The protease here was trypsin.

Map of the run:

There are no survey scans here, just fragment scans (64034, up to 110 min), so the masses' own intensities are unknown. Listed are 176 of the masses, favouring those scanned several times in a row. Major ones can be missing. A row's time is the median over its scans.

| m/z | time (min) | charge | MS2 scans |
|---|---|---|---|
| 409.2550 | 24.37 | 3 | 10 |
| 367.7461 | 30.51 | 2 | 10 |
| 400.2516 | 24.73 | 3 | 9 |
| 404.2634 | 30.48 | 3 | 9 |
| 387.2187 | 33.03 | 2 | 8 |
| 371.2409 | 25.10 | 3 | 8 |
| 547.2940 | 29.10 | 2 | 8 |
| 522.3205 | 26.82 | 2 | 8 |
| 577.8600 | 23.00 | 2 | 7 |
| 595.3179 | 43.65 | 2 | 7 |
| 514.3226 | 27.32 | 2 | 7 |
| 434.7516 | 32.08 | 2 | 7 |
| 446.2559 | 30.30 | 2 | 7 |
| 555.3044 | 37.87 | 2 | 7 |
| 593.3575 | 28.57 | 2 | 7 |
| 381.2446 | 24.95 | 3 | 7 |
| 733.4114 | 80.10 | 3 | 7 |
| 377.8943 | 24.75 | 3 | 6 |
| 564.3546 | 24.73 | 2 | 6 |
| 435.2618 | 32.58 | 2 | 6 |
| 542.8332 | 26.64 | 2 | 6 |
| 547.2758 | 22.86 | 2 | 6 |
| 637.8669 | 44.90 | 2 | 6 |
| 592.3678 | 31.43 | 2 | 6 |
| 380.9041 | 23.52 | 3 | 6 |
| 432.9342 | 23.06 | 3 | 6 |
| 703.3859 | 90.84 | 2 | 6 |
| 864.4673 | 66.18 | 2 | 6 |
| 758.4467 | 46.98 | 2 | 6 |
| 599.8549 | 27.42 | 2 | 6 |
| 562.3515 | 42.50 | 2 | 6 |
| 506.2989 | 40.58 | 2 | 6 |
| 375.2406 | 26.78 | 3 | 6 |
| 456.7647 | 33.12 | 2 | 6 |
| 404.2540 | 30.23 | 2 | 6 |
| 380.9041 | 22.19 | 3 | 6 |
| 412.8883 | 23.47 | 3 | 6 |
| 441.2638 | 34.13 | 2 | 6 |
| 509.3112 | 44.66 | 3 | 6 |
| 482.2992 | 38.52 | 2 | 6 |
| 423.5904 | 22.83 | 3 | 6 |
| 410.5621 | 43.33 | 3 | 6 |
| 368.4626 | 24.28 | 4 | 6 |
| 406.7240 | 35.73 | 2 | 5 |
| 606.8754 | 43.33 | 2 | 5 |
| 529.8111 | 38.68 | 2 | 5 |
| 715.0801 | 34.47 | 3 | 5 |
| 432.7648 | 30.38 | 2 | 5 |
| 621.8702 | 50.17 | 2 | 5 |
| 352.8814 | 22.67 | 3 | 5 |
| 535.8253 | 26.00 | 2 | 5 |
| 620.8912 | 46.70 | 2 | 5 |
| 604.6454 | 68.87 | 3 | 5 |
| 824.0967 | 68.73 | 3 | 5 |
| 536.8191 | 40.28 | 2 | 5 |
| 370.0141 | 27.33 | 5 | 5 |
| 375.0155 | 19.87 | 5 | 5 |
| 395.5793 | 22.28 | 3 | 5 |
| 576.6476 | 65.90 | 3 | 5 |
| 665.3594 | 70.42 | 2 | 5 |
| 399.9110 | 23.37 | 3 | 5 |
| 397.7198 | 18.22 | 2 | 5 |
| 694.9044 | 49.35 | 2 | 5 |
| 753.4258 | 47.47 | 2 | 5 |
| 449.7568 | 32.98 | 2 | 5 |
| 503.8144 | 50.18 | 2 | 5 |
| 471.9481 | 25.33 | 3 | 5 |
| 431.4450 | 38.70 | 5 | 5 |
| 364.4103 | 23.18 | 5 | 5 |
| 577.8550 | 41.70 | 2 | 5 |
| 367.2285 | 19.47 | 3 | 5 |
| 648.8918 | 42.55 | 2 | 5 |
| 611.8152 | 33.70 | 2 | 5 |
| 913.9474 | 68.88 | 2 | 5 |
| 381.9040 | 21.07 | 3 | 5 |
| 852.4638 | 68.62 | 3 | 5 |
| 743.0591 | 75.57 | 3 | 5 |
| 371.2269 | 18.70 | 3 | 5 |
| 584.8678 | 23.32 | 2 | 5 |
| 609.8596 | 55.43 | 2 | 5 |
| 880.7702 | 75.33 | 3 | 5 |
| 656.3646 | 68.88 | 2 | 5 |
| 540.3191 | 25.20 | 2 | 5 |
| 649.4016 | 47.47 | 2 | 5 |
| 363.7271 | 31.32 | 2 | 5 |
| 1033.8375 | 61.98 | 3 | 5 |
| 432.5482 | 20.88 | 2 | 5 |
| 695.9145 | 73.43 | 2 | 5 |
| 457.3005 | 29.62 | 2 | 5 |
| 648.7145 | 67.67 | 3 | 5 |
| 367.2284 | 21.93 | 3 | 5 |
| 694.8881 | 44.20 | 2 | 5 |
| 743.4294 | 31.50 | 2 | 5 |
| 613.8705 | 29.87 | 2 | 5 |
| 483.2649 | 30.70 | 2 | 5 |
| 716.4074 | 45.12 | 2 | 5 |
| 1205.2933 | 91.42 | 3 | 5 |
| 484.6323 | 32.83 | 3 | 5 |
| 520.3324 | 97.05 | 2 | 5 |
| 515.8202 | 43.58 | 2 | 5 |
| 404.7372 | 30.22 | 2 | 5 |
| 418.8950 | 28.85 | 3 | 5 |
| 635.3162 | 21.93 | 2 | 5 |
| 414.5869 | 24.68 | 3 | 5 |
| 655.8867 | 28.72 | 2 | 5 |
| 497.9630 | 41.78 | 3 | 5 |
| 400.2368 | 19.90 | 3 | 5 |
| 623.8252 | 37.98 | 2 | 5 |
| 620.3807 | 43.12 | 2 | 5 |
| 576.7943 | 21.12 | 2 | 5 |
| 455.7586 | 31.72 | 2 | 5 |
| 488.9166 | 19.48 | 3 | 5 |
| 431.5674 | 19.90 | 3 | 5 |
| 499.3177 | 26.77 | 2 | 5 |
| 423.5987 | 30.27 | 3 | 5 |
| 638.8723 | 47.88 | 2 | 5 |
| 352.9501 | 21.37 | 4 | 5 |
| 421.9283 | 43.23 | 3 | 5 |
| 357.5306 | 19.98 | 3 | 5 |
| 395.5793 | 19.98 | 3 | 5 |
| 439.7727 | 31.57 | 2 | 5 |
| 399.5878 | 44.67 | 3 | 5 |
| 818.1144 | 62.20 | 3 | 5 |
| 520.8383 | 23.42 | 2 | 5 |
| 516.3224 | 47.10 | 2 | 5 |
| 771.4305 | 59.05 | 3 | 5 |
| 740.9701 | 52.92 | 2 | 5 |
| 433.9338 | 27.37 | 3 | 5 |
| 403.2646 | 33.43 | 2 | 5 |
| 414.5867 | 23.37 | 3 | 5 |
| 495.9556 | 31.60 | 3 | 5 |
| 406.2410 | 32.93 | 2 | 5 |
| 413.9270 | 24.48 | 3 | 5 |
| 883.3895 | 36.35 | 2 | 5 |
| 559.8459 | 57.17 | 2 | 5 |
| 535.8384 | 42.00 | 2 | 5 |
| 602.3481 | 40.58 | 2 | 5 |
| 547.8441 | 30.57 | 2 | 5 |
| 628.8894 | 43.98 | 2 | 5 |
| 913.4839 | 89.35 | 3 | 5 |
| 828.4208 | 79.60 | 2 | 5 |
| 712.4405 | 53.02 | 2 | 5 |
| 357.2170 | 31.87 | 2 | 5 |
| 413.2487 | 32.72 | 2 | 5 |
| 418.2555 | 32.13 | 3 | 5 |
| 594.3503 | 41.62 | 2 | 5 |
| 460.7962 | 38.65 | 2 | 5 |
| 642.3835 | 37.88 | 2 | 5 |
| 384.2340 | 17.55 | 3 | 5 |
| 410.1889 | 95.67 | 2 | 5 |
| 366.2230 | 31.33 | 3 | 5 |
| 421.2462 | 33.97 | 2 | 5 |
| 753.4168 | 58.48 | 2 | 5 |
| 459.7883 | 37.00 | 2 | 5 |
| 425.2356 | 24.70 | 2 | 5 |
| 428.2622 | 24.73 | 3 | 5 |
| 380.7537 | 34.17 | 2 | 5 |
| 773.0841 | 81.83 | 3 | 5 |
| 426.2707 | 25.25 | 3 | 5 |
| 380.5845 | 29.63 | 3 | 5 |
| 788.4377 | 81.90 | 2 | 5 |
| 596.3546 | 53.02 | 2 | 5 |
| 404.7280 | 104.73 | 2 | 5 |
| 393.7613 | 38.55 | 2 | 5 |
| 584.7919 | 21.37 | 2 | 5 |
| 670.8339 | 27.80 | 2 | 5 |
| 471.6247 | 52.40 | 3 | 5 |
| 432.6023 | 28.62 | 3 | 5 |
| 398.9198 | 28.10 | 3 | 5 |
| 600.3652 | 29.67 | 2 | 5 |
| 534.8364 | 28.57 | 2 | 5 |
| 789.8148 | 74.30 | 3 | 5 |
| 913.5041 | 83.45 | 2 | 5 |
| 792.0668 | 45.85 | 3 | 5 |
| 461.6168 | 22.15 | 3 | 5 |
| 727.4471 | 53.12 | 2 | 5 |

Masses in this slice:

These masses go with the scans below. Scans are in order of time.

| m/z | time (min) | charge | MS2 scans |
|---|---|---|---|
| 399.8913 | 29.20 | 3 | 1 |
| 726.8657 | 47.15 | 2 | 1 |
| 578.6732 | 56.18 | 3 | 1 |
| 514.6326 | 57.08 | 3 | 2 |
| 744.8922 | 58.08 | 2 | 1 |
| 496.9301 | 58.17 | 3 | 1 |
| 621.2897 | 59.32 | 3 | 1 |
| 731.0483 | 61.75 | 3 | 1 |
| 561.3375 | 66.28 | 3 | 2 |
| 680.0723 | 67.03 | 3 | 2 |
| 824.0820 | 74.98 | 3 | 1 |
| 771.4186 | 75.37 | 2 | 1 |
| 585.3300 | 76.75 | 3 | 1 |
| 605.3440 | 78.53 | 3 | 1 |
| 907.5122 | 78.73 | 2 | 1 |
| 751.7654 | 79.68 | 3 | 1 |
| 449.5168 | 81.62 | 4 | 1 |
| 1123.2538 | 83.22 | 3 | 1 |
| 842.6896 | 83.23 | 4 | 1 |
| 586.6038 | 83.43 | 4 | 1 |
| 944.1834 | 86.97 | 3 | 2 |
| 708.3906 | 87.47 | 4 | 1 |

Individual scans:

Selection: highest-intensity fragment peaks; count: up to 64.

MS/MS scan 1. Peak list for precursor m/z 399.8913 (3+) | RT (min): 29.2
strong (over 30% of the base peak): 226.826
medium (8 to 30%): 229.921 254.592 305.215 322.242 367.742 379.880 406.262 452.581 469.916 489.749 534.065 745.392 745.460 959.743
Interpreted peaks: none
Hits: not identified

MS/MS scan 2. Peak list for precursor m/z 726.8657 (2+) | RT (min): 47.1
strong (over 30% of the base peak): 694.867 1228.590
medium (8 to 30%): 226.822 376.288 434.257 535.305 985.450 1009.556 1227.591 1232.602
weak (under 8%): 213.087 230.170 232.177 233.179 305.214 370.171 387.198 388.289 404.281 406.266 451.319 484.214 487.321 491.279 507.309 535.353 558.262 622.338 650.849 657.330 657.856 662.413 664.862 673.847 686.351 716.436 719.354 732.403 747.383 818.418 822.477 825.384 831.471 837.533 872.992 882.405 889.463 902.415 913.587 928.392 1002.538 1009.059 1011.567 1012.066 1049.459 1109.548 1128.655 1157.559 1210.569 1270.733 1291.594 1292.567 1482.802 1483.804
Interpreted peaks:
m/z 305.214: whole tag
m/z 370.171: y3-NH3+
m/z 376.288: a1+
m/z 387.198: y3+
m/z 404.281: b1+
m/z 484.214: y4-NH3+
m/z 487.321: b2-CH4SO+
m/z 558.262: y5+
m/z 657.330: y6+
m/z 694.867: precursor-CH4SO++
m/z 732.403: b4-CH4SO+
m/z 831.471: b5-CH4SO+
m/z 902.415: y8+
m/z 985.450: y9-CH4SO+
m/z 1002.538: b7-CH4SO+
Hits:
1. [TMTpro]-VM[Oxidation]MNVGNPDR, leaning, 80%
2. [TMTpro]-VMM[Oxidation]NVGNPDR, doubtful, 10%

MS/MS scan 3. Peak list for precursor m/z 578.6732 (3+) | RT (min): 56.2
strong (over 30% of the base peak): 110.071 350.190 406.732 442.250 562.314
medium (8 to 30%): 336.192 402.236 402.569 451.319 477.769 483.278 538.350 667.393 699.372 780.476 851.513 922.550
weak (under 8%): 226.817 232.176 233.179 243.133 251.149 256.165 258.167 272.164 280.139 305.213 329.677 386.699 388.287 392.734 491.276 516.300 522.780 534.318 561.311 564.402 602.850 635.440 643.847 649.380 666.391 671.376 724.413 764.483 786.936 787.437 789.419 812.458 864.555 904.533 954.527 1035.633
Interpreted peaks:
m/z 110.071: imm(H)
m/z 243.133: LE internal
m/z 251.149: HL internal
m/z 256.165: LAA internal
m/z 280.139: AAH internal
m/z 305.213: whole tag
m/z 350.190: b4++
m/z 406.732: b5++
m/z 442.250: b6++
m/z 451.319: y1+
m/z 477.769: b7++
m/z 491.276: b2+
m/z 538.350: y2+
m/z 562.314: b3+
m/z 649.380: y3-H2O+
m/z 667.393: y3+
m/z 671.376: a4+
m/z 699.372: b4+
m/z 780.476: y4+
m/z 812.458: b5+
m/z 851.513: y5+
m/z 904.533: y6-H2O+
m/z 922.550: y6+
m/z 954.527: b7+
m/z 1035.633: y7+
Hits:
1. [TMTpro]-DAAHLAALESK[TMTpro], confident, 99%

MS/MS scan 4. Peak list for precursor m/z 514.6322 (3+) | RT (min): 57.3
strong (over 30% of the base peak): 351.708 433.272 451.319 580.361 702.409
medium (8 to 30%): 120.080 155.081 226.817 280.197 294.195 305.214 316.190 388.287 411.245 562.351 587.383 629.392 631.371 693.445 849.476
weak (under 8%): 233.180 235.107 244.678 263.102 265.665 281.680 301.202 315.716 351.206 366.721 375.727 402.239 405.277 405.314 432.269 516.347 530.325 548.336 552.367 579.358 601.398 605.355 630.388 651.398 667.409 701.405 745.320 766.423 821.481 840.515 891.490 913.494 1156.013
Interpreted peaks:
m/z 120.080: imm(F)
m/z 281.680: y2-H2O++
m/z 305.214: whole tag
m/z 405.277: a1+
m/z 433.272: b1+
m/z 451.319: y1+
m/z 530.325: b2+
m/z 562.351: y2-H2O+
m/z 580.361: y2+
m/z 601.398: a3+
m/z 629.392: b3+
m/z 651.398: y3+
m/z 766.423: y4+
m/z 891.490: b5+
m/z 913.494: y5+
Hits:
1. [TMTpro]-QPVFDAEK[TMTpro], confident, 99%

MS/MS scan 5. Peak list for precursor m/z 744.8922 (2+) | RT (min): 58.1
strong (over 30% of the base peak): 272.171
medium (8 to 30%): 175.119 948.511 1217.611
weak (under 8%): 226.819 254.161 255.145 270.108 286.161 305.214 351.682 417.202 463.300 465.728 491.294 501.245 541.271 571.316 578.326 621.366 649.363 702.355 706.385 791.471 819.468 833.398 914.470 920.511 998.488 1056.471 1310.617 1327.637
Interpreted peaks:
m/z 175.119: y1+
m/z 254.161: y2-H2O+
m/z 255.145: y2-NH3+
m/z 270.108: PGD internal
m/z 272.171: y2+
m/z 305.214: whole tag
m/z 463.300: a1+
m/z 491.294: b1+
m/z 541.271: y5+
m/z 578.326: b2+
m/z 621.366: a3+
m/z 649.363: b3+
m/z 706.385: b4+
m/z 791.471: a5+
m/z 819.468: b5+
m/z 920.511: a6+
m/z 948.511: b6+
m/z 998.488: y10+
m/z 1217.611: b9+
Hits:
1. [TMTpro]-WSAGIEPGDPR, confident, 99%

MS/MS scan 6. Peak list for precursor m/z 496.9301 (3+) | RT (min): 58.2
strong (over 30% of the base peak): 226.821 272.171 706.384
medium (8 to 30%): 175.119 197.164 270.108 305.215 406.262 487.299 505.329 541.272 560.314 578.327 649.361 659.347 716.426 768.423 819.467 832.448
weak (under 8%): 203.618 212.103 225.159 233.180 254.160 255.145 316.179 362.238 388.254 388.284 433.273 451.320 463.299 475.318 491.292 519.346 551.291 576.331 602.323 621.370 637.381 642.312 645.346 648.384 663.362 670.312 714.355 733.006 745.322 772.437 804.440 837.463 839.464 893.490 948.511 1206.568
Same neutral mass as scan 5, at another charge and at about the same time. The peaks in common include that scan's b2+, b3+, b4+, b5+, b6+, y1+, y2+ and y5+.
Interpreted peaks:
m/z 175.119: y1+
m/z 254.160: y2-H2O+
m/z 255.145: y2-NH3+
m/z 270.108: PGD internal
m/z 272.171: y2+
m/z 305.215: whole tag
m/z 463.299: a1+
m/z 491.292: b1+
m/z 541.272: y5+
m/z 560.314: b2-H2O+
m/z 578.327: b2+
m/z 621.370: a3+
m/z 649.361: b3+
m/z 670.312: y6+
m/z 706.384: b4+
m/z 819.467: b5+
m/z 948.511: b6+
Hits:
1. [TMTpro]-WSAGIEPGDPR, confident, 99%

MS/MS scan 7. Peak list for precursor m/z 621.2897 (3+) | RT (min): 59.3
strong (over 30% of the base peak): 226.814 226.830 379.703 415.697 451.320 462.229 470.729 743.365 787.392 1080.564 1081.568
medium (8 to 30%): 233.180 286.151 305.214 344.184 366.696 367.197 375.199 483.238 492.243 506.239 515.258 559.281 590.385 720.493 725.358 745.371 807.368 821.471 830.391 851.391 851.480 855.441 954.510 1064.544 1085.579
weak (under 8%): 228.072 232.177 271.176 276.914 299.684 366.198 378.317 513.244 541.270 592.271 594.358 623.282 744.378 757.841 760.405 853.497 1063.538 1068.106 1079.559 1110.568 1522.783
Interpreted peaks: none
Hits: no reliable match

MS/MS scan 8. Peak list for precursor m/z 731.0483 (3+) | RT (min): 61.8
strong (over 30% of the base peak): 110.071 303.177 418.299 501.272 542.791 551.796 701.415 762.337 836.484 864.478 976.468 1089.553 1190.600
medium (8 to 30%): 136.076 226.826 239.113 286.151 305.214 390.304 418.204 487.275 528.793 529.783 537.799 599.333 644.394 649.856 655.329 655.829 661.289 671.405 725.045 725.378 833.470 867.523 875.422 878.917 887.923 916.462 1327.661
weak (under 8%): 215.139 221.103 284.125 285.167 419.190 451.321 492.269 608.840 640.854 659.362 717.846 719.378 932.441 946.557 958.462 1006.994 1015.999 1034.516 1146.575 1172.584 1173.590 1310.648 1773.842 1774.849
Interpreted peaks:
m/z 110.071: imm(H)
m/z 136.076: imm(Y)
m/z 215.139: TL internal
m/z 221.103: HT-H2O internal
m/z 239.113: HT internal
m/z 284.125: PEG internal
m/z 285.167: y2-H2O+
m/z 286.151: y2-NH3+
m/z 303.177: y2+
m/z 305.214: whole tag
m/z 390.304: a1+
m/z 418.204: y3+
m/z 418.299: b1+
m/z 492.269: b6-H2O++
m/z 501.272: b6++
m/z 542.791: b7-H2O++
m/z 551.796: b7++
m/z 599.333: b8-H2O++
m/z 644.394: b3+
m/z 649.856: b9-H2O++
m/z 655.329: y11-H2O++
m/z 655.829: y11-H2O++ isotope
m/z 661.289: y5+
m/z 701.415: b4+
m/z 725.045: precursor-H2O+++
m/z 725.378: precursor-NH3+++
m/z 762.337: y6+
m/z 836.484: a5+
m/z 864.478: b5+
m/z 875.422: y7+
m/z 878.917: y15-NH3++
m/z 958.462: y8-H2O+
m/z 976.468: y8+
m/z 1089.553: y9+
m/z 1172.584: y10-H2O+
m/z 1173.590: y10-H2O+ isotope
m/z 1190.600: y10+
m/z 1327.661: y11+
m/z 1773.842: y15+
m/z 1774.849: y15+ isotope
Hits:
1. [TMTpro]-LPEGYHTLTLTQDDQR, confident, 99%

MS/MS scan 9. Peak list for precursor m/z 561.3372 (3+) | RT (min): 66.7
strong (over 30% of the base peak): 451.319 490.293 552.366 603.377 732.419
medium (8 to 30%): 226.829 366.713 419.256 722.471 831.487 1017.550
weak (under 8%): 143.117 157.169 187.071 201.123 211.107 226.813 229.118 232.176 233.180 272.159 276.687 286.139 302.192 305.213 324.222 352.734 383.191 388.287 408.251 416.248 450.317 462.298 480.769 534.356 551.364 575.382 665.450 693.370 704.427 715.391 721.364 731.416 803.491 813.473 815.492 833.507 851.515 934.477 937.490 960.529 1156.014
Interpreted peaks:
m/z 187.071: EG internal
m/z 201.123: EV-CO internal
m/z 211.107: EV-H2O internal
m/z 229.118: EV internal
m/z 272.159: GLT internal
m/z 276.687: y2++
m/z 286.139: VEG internal
m/z 305.213: whole tag
m/z 324.222: y3-H2O++
m/z 352.734: y4-H2O++
m/z 419.256: b1+
m/z 451.319: y1+
m/z 462.298: a2+
m/z 490.293: b2+
m/z 534.356: y2-H2O+
m/z 552.366: y2+
m/z 575.382: a3+
m/z 603.377: b3+
m/z 665.450: y3+
m/z 704.427: a4+
m/z 715.391: b4-NH3+
m/z 722.471: y4+
m/z 732.419: b4+
m/z 803.491: a5+
m/z 813.473: b5-H2O+
m/z 831.487: b5+
m/z 833.507: y5-H2O+
m/z 851.515: y5+
m/z 960.529: b6+
m/z 1017.550: b7+
Hits:
1. [TMTpro]-NALEVEGLTK[TMTpro], confident, 99%

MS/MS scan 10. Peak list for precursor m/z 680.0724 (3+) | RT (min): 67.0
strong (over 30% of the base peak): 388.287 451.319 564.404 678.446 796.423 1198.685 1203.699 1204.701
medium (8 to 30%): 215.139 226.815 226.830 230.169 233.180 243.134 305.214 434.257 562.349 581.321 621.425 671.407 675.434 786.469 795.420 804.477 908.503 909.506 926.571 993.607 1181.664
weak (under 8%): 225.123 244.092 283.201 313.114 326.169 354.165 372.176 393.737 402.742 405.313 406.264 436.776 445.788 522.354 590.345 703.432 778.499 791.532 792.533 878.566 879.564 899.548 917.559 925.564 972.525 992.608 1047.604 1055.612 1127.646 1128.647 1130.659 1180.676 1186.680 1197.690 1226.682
Interpreted peaks:
m/z 215.139: a2+
m/z 225.123: b2-H2O+
m/z 243.134: b2+
m/z 305.214: whole tag
m/z 354.165: b3-H2O+
m/z 372.176: b3+
m/z 393.737: b4-H2O++
m/z 402.742: b4++
m/z 451.319: y1+
m/z 564.404: y2+
m/z 621.425: y3+
m/z 675.434: LEK[TMTpro] internal
m/z 678.446: y4+
m/z 786.469: b4-H2O+
m/z 791.532: y5+
m/z 804.477: b4+
m/z 878.566: y6+
m/z 899.548: b5-H2O+
m/z 917.559: b5+
m/z 992.608: y7+
Hits:
1. ELEK[TMTpro]LENSLGGIK[TMTpro], confident, 99%

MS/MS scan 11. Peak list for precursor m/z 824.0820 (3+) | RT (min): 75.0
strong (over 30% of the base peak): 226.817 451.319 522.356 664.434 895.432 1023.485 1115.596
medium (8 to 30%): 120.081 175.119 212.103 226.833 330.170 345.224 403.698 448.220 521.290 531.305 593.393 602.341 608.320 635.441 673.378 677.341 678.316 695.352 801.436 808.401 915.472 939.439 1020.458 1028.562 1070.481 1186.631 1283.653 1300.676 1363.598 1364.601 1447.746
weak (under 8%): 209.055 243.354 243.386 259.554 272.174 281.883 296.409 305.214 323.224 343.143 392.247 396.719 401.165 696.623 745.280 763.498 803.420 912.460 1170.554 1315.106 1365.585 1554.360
Interpreted peaks:
m/z 120.081: imm(F)
m/z 175.119: y1+
m/z 305.214: whole tag
m/z 345.224: y3+
m/z 392.247: b1+
m/z 521.290: b2+
m/z 531.305: y4+
m/z 602.341: y5+
m/z 608.320: b3+
m/z 673.378: y6+
m/z 677.341: b4-H2O+
m/z 695.352: b4+
m/z 801.436: y7+
m/z 895.432: b6+
m/z 915.472: y8+
m/z 1023.485: b7+
m/z 1028.562: y9+
m/z 1115.596: y10+
m/z 1170.554: b8+
m/z 1186.631: y11+
m/z 1283.653: y12-NH3+
m/z 1300.676: y12+
m/z 1447.746: y13+
Hits:
1. [TMTpro]-SESSEAQFNASLNQAAWGLR, confident, 99%

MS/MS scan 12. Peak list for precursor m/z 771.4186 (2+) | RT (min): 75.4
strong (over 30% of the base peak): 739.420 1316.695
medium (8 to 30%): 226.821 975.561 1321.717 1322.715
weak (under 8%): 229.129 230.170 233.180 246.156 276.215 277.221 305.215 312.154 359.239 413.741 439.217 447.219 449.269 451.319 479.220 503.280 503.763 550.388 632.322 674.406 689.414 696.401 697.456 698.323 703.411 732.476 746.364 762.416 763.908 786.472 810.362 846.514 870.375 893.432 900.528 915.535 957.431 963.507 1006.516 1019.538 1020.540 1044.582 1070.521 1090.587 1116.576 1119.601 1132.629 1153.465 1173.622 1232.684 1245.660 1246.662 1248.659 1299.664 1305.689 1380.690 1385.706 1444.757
Interpreted peaks:
m/z 229.129: y2-NH3+
m/z 246.156: y2+
m/z 305.215: whole tag
m/z 359.239: y3+
m/z 503.280: b2-CH4SO+
m/z 632.322: b3-CH4SO+
m/z 732.476: y6+
m/z 739.420: precursor-CH4SO++
m/z 746.364: b4-CH4SO+
m/z 762.416: precursor-H2O++
m/z 810.362: b4+
m/z 846.514: y7+
m/z 893.432: b5-CH4SO+
m/z 957.431: b5+
m/z 975.561: y8+
m/z 1006.516: b6-CH4SO+
m/z 1070.521: b6+
m/z 1090.587: y9+
m/z 1119.601: b7-CH4SO+
m/z 1232.684: b8-CH4SO+
Hits:
1. [TMTpro]-M[Oxidation]DENFLLIAR, fairly confident, 90%

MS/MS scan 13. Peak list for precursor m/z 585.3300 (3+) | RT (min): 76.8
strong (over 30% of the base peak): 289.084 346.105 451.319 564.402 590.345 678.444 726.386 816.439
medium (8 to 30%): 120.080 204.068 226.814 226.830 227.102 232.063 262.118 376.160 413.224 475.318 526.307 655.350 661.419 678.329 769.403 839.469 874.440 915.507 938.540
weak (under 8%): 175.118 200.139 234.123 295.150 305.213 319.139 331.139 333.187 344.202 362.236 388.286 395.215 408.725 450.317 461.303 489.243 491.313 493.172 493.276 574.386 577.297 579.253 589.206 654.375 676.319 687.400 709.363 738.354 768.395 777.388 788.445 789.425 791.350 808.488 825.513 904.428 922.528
Interpreted peaks:
m/z 175.118: y1+
m/z 295.150: y2-NH3+
m/z 305.213: whole tag
m/z 362.236: b1+
m/z 395.215: y3-H2O+
m/z 413.224: y3+
m/z 475.318: b2+
m/z 526.307: y4+
m/z 590.345: b3+
m/z 655.350: y5+
m/z 687.400: b4+
m/z 709.363: y6-NH3+
m/z 726.386: y6+
m/z 788.445: a5+
m/z 816.439: b5+
m/z 839.469: y7+
m/z 915.507: b6+
m/z 938.540: y8+
Hits:
1. [TMTpro]-GLDPEVIAEITHR, confident, 99%

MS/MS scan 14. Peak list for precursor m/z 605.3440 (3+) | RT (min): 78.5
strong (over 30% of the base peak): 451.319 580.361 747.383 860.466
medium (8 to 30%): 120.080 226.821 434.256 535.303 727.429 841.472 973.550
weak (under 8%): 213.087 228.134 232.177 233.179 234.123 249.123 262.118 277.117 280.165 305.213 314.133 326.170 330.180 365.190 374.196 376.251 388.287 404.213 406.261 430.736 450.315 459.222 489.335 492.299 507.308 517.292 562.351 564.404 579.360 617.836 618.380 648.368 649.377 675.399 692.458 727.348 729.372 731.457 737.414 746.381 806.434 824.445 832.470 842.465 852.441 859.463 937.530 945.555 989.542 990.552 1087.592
Interpreted peaks:
m/z 120.080: imm(F)
m/z 213.087: PD internal
m/z 228.134: LN internal
m/z 234.123: NF-CO internal
m/z 249.123: FE-CO internal
m/z 262.118: NF internal
m/z 277.117: FE internal
m/z 305.213: whole tag
m/z 314.133: TPD internal
m/z 326.170: PDL internal
m/z 406.261: a1+
m/z 434.256: b1+
m/z 451.319: y1+
m/z 507.308: a2+
m/z 517.292: b2-H2O+
m/z 535.303: b2+
m/z 562.351: y2-H2O+
m/z 580.361: y2+
m/z 727.429: y3+
m/z 729.372: b4-H2O+
m/z 747.383: b4+
m/z 824.445: y4-NH3+
m/z 832.470: a5+
m/z 841.472: y4+
m/z 860.466: b5+
m/z 937.530: y5-NH3+
m/z 945.555: a6+
m/z 973.550: b6+
m/z 1087.592: b7+
Hits:
1. [TMTpro]-ETPDLLNFEK[TMTpro], confident, 99%
Probable co-eluting peptide: [TMTpro]-ALEIEEMQLK[TMTpro] (3+, m/z 604.69): b2+ 489.335, y2+ 564.404, b3+ 618.380, y3+ 692.458, b4+ 731.457, b6+ 989.542

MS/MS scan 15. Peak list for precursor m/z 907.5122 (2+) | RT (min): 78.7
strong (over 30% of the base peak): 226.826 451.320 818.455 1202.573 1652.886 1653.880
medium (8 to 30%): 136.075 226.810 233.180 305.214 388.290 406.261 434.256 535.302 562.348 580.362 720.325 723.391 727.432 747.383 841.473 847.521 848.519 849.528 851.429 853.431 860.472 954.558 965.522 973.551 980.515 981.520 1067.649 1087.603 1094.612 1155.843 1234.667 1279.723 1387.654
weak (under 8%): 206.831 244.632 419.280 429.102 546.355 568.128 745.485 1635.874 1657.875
Same neutral mass as scan 14, in a different charge state and at about the same time. Shared peaks include that scan's b4+, b5+, b6+, b7+, y1+, y2+, y3+ and y4+.
Interpreted peaks:
m/z 305.214: whole tag
m/z 406.261: a1+
m/z 434.256: b1+
m/z 451.320: y1+
m/z 535.302: b2+
m/z 562.348: y2-H2O+
m/z 580.362: y2+
m/z 727.432: y3+
m/z 747.383: b4+
m/z 841.473: y4+
m/z 860.472: b5+
m/z 954.558: y5+
m/z 973.551: b6+
m/z 1067.649: y6+
m/z 1087.603: b7+
m/z 1234.667: b8+
m/z 1279.723: y8+
Hits:
1. [TMTpro]-ETPDLLNFEK[TMTpro], confident, 99%
Probable co-eluting peptide: [TMTpro]-EVGLDYLQLGQPANSLSGGESQR (3+, m/z 908.13): y7+ 720.325, b5+ 818.455, b6+ 981.520, b7+ 1094.612, y12+ 1202.573, y14+ 1387.654

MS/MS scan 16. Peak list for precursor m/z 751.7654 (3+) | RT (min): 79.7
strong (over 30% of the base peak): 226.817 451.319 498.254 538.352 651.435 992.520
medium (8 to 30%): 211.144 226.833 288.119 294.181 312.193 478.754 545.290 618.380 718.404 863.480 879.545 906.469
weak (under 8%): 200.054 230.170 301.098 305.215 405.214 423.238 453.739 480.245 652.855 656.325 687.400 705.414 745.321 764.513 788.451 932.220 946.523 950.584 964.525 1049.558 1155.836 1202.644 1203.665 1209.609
Interpreted peaks:
m/z 211.144: PL internal
m/z 288.119: TGE internal
m/z 294.181: PLT-H2O internal
m/z 305.215: whole tag
m/z 312.193: PLT internal
m/z 451.319: y1+
m/z 498.254: PLTAD internal
m/z 538.352: y2+
m/z 618.380: b3+
m/z 651.435: y3+
m/z 687.400: b4-H2O+
m/z 705.414: b4+
m/z 764.513: y4+
m/z 788.451: b5-H2O+
m/z 863.480: b6+
m/z 879.545: y5+
m/z 950.584: y6+
m/z 964.525: a7+
m/z 992.520: b7+
Hits:
1. [TMTpro]-EALSTGEPLTADLISK[TMTpro], confident, 99%

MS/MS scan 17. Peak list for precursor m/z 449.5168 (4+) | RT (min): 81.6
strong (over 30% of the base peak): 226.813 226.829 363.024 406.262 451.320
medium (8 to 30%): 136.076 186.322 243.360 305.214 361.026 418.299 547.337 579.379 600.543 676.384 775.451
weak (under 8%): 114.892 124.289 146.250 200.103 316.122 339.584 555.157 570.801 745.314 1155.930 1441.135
Interpreted peaks:
m/z 305.214: whole tag
m/z 418.299: b1+
m/z 451.320: y1+
m/z 547.337: b2+
m/z 579.379: y3+
m/z 676.384: b3+
m/z 775.451: b4+
Hits:
1. [TMTpro]-LEEVAQELGAK[TMTpro], confident, 99%

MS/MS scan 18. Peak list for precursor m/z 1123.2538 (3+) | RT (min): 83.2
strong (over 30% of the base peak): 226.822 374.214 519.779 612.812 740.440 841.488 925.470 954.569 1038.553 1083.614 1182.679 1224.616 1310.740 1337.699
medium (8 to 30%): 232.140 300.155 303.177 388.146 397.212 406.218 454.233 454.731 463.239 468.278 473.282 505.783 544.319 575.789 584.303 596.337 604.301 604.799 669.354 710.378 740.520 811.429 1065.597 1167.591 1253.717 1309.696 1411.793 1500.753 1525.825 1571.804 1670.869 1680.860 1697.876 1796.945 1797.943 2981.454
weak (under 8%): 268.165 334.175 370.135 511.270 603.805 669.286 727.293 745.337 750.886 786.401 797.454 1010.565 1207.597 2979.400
Interpreted peaks:
m/z 232.140: y2+
m/z 268.165: PVA internal
m/z 300.155: IEG internal
m/z 303.177: y3+
m/z 334.175: GIY internal
m/z 374.214: y4+
m/z 388.146: GDNT internal
m/z 468.278: b1+
m/z 473.282: y5+
m/z 544.319: y6+
m/z 596.337: b2+
m/z 710.378: b3+
m/z 740.440: y8+
m/z 811.429: b4+
m/z 841.488: y9+
m/z 925.470: b5+
m/z 954.569: y10+
m/z 1038.553: b6+
m/z 1065.597: y11-H2O+
m/z 1083.614: y11+
m/z 1167.591: b7+
m/z 1182.679: y12+
m/z 1207.597: b8-NH3+
m/z 1224.616: b8+
m/z 1253.717: y13+
m/z 1309.696: a9+
m/z 1310.740: y14+
m/z 1337.699: b9+
m/z 1411.793: y15+
m/z 1500.753: b10+
m/z 1525.825: y16+
m/z 1571.804: b11+
m/z 1670.869: b12+
m/z 1680.860: y18-NH3+
m/z 1697.876: y18+
m/z 1796.945: y19+
m/z 1797.943: y19+ isotope
Hits:
1. [TMTpro]-YQNTNIEGIYAVGDNTGAVELTPVAVAAGR, confident, 99%

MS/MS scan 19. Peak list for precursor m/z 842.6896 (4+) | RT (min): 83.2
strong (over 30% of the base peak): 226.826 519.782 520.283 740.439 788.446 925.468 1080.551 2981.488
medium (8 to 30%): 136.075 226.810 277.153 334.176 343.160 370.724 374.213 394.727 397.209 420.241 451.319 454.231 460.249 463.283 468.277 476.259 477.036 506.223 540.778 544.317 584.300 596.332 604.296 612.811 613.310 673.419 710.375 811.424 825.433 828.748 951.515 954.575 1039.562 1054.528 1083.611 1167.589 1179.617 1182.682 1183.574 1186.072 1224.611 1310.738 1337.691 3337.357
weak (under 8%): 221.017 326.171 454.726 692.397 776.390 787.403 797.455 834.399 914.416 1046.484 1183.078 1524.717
The same neutral mass as scan 18, at another charge and at about the same time. Shared peaks include scan 18's b9+, y4+, y6+, y8+, y10+, y11+, y12+ and y14+.
Interpreted peaks:
m/z 136.075: imm(Y)
m/z 334.176: GIY internal
m/z 343.160: AVGD internal
m/z 370.724: y8++
m/z 374.213: y4+
m/z 468.277: b1+
m/z 544.317: y6+
m/z 596.332: b2+
m/z 710.375: b3+
m/z 740.439: y8+
m/z 811.424: b4+
m/z 925.468: b5+
m/z 954.575: y10+
m/z 1083.611: y11+
m/z 1167.589: b7+
m/z 1182.682: y12+
m/z 1224.611: b8+
m/z 1310.738: y14+
m/z 1337.691: b9+
Hits:
1. [TMTpro]-YQNTNIEGIYAVGDNTGAVELTPVAVAAGR, confident, 99%

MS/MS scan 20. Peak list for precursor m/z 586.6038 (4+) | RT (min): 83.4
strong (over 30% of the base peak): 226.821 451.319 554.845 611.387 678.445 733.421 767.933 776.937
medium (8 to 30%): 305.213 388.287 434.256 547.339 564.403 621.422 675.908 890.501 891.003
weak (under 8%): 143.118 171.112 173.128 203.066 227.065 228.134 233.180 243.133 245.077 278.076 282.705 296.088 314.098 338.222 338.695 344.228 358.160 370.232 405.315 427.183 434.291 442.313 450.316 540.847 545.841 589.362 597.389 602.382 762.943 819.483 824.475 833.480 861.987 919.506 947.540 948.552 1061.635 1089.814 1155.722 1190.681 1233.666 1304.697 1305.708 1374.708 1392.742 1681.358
Compared with scan 10, this peptide measures about 305.19 Da heavier. Shared peaks include scan 10's y1+, y2+, y3+ and y4+.
Interpreted peaks:
m/z 143.118: LG-CO internal
m/z 171.112: LG internal
m/z 203.066: N[Deamidated]S internal
m/z 227.065: EN[Deamidated]-H2O internal
m/z 228.134: LGG internal
m/z 243.133: LE internal
m/z 245.077: EN[Deamidated] internal
m/z 282.705: y2++
m/z 305.213: whole tag
m/z 358.160: LEN[Deamidated] internal
m/z 434.256: b1+
m/z 434.291: y1-NH3+
m/z 451.319: y1+
m/z 545.841: b4-H2O++
m/z 547.339: b2+
m/z 554.845: b4++
m/z 564.403: y2+
m/z 602.382: b5-H2O++
m/z 611.387: b5++
m/z 621.422: y3+
m/z 675.908: b6++
m/z 678.445: y4+
m/z 733.421: b7++
m/z 767.933: b8-H2O++
m/z 776.937: b8++
m/z 824.475: b9-H2O++
m/z 833.480: b9++
m/z 861.987: b10++
m/z 890.501: b11++
m/z 891.003: b11++ isotope
Hits:
1. [TMTpro]-ELEK[TMTpro]LEN[Deamidated]SLGGIK[TMTpro], confident, 99%

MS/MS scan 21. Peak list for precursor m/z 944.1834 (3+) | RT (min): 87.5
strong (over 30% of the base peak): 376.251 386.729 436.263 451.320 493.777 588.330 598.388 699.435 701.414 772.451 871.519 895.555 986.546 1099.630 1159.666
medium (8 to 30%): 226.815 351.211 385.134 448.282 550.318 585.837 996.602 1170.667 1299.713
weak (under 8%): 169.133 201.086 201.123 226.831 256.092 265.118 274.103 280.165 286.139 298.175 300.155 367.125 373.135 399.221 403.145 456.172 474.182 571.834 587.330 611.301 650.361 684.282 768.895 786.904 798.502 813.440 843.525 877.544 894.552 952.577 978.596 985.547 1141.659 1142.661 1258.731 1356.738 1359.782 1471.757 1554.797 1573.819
Interpreted peaks:
m/z 201.086: AE internal
m/z 201.123: TV internal
m/z 256.092: GDT-H2O internal
m/z 265.118: YT internal
m/z 274.103: GDT internal
m/z 280.165: TPV-H2O internal
m/z 286.139: AVD internal
m/z 298.175: TPV internal
m/z 300.155: DLA internal
m/z 373.135: AEGD internal
m/z 376.251: b1+
m/z 399.221: DLAV internal
m/z 403.145: EGDT internal
m/z 448.282: y5++
m/z 451.320: y1+
m/z 588.330: b3+
m/z 598.388: y2+
m/z 611.301: PDLAVD internal
m/z 699.435: y3+
m/z 701.414: b4+
m/z 772.451: b5+
m/z 798.502: y4+
m/z 843.525: a6+
m/z 871.519: b6+
m/z 877.544: y5-H2O+
m/z 895.555: y5+
m/z 978.596: y6-H2O+
m/z 986.546: b7+
m/z 996.602: y6+
m/z 1099.630: b8+
m/z 1141.659: y7-H2O+
m/z 1142.661: y7-H2O+ isotope
m/z 1159.666: y7+
m/z 1170.667: b9+
m/z 1258.731: y8+
m/z 1299.713: b10+
m/z 1356.738: b11+
m/z 1359.782: y9+
m/z 1471.757: b12+
m/z 1554.797: b13-H2O+
Hits:
1. [TMTpro]-APDLAVDIAEGDTVYTPVTFK[TMTpro], confident, 99%

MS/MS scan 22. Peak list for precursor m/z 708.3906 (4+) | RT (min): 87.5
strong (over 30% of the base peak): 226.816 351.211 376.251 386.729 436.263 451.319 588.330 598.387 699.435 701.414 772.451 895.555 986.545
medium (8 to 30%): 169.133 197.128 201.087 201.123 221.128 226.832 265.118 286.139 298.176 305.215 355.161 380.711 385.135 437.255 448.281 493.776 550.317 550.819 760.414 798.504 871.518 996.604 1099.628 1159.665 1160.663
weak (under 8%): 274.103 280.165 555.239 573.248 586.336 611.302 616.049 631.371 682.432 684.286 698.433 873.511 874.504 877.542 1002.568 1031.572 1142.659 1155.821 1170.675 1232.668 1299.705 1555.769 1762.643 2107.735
The same neutral mass as scan 21, at another charge and at about the same time. Shared peaks include that scan's y1+, y2+, y3+, y4+, y5+, y5++, y6+ and y7+.
Interpreted peaks:
m/z 169.133: PV-CO internal
m/z 197.128: PV internal
m/z 201.087: AE internal
m/z 201.123: TV internal
m/z 265.118: YT internal
m/z 274.103: GDT internal
m/z 280.165: TPV-H2O internal
m/z 286.139: AVD internal
m/z 298.176: TPV internal
m/z 305.215: whole tag
m/z 376.251: b1+
m/z 448.281: y5++
m/z 451.319: y1+
m/z 588.330: b3+
m/z 598.387: y2+
m/z 611.302: PDLAVD internal
m/z 699.435: y3+
m/z 701.414: b4+
m/z 772.451: b5+
m/z 798.504: y4+
m/z 871.518: b6+
m/z 877.542: y5-H2O+
m/z 895.555: y5+
m/z 986.545: b7+
m/z 996.604: y6+
m/z 1099.628: b8+
m/z 1159.665: y7+
m/z 1160.663: y7+ isotope
m/z 1170.675: b9+
m/z 1299.705: b10+
Hits:
1. [TMTpro]-APDLAVDIAEGDTVYTPVTFK[TMTpro], confident, 99%

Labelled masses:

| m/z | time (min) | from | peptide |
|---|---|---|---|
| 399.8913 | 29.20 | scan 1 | unassigned |
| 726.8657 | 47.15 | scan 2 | [TMTpro]-VM[Oxidation]MNVGNPDR (site uncertain) |
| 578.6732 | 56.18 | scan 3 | [TMTpro]-DAAHLAALESK[TMTpro] |
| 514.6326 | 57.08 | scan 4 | [TMTpro]-QPVFDAEK[TMTpro] |
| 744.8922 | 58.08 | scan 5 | [TMTpro]-WSAGIEPGDPR |
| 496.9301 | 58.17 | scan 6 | [TMTpro]-WSAGIEPGDPR |
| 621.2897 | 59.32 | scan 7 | unassigned |
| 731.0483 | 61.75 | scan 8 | [TMTpro]-LPEGYHTLTLTQDDQR |
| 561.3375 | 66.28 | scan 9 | [TMTpro]-NALEVEGLTK[TMTpro] |
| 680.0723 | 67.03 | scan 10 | ELEK[TMTpro]LENSLGGIK[TMTpro] |
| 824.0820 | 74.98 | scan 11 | [TMTpro]-SESSEAQFNASLNQAAWGLR |
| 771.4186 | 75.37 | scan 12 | [TMTpro]-M[Oxidation]DENFLLIAR |
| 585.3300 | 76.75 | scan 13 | [TMTpro]-GLDPEVIAEITHR |
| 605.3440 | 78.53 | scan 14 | [TMTpro]-ETPDLLNFEK[TMTpro] |
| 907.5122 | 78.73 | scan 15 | [TMTpro]-ETPDLLNFEK[TMTpro] |
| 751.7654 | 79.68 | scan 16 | [TMTpro]-EALSTGEPLTADLISK[TMTpro] |
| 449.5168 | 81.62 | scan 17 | [TMTpro]-LEEVAQELGAK[TMTpro] |
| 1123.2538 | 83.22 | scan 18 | [TMTpro]-YQNTNIEGIYAVGDNTGAVELTPVAVAAGR |
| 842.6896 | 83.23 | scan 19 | [TMTpro]-YQNTNIEGIYAVGDNTGAVELTPVAVAAGR |
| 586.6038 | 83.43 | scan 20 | [TMTpro]-ELEK[TMTpro]LEN[Deamidated]SLGGIK[TMTpro] |
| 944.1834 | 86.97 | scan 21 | [TMTpro]-APDLAVDIAEGDTVYTPVTFK[TMTpro] |
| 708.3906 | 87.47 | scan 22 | [TMTpro]-APDLAVDIAEGDTVYTPVTFK[TMTpro] |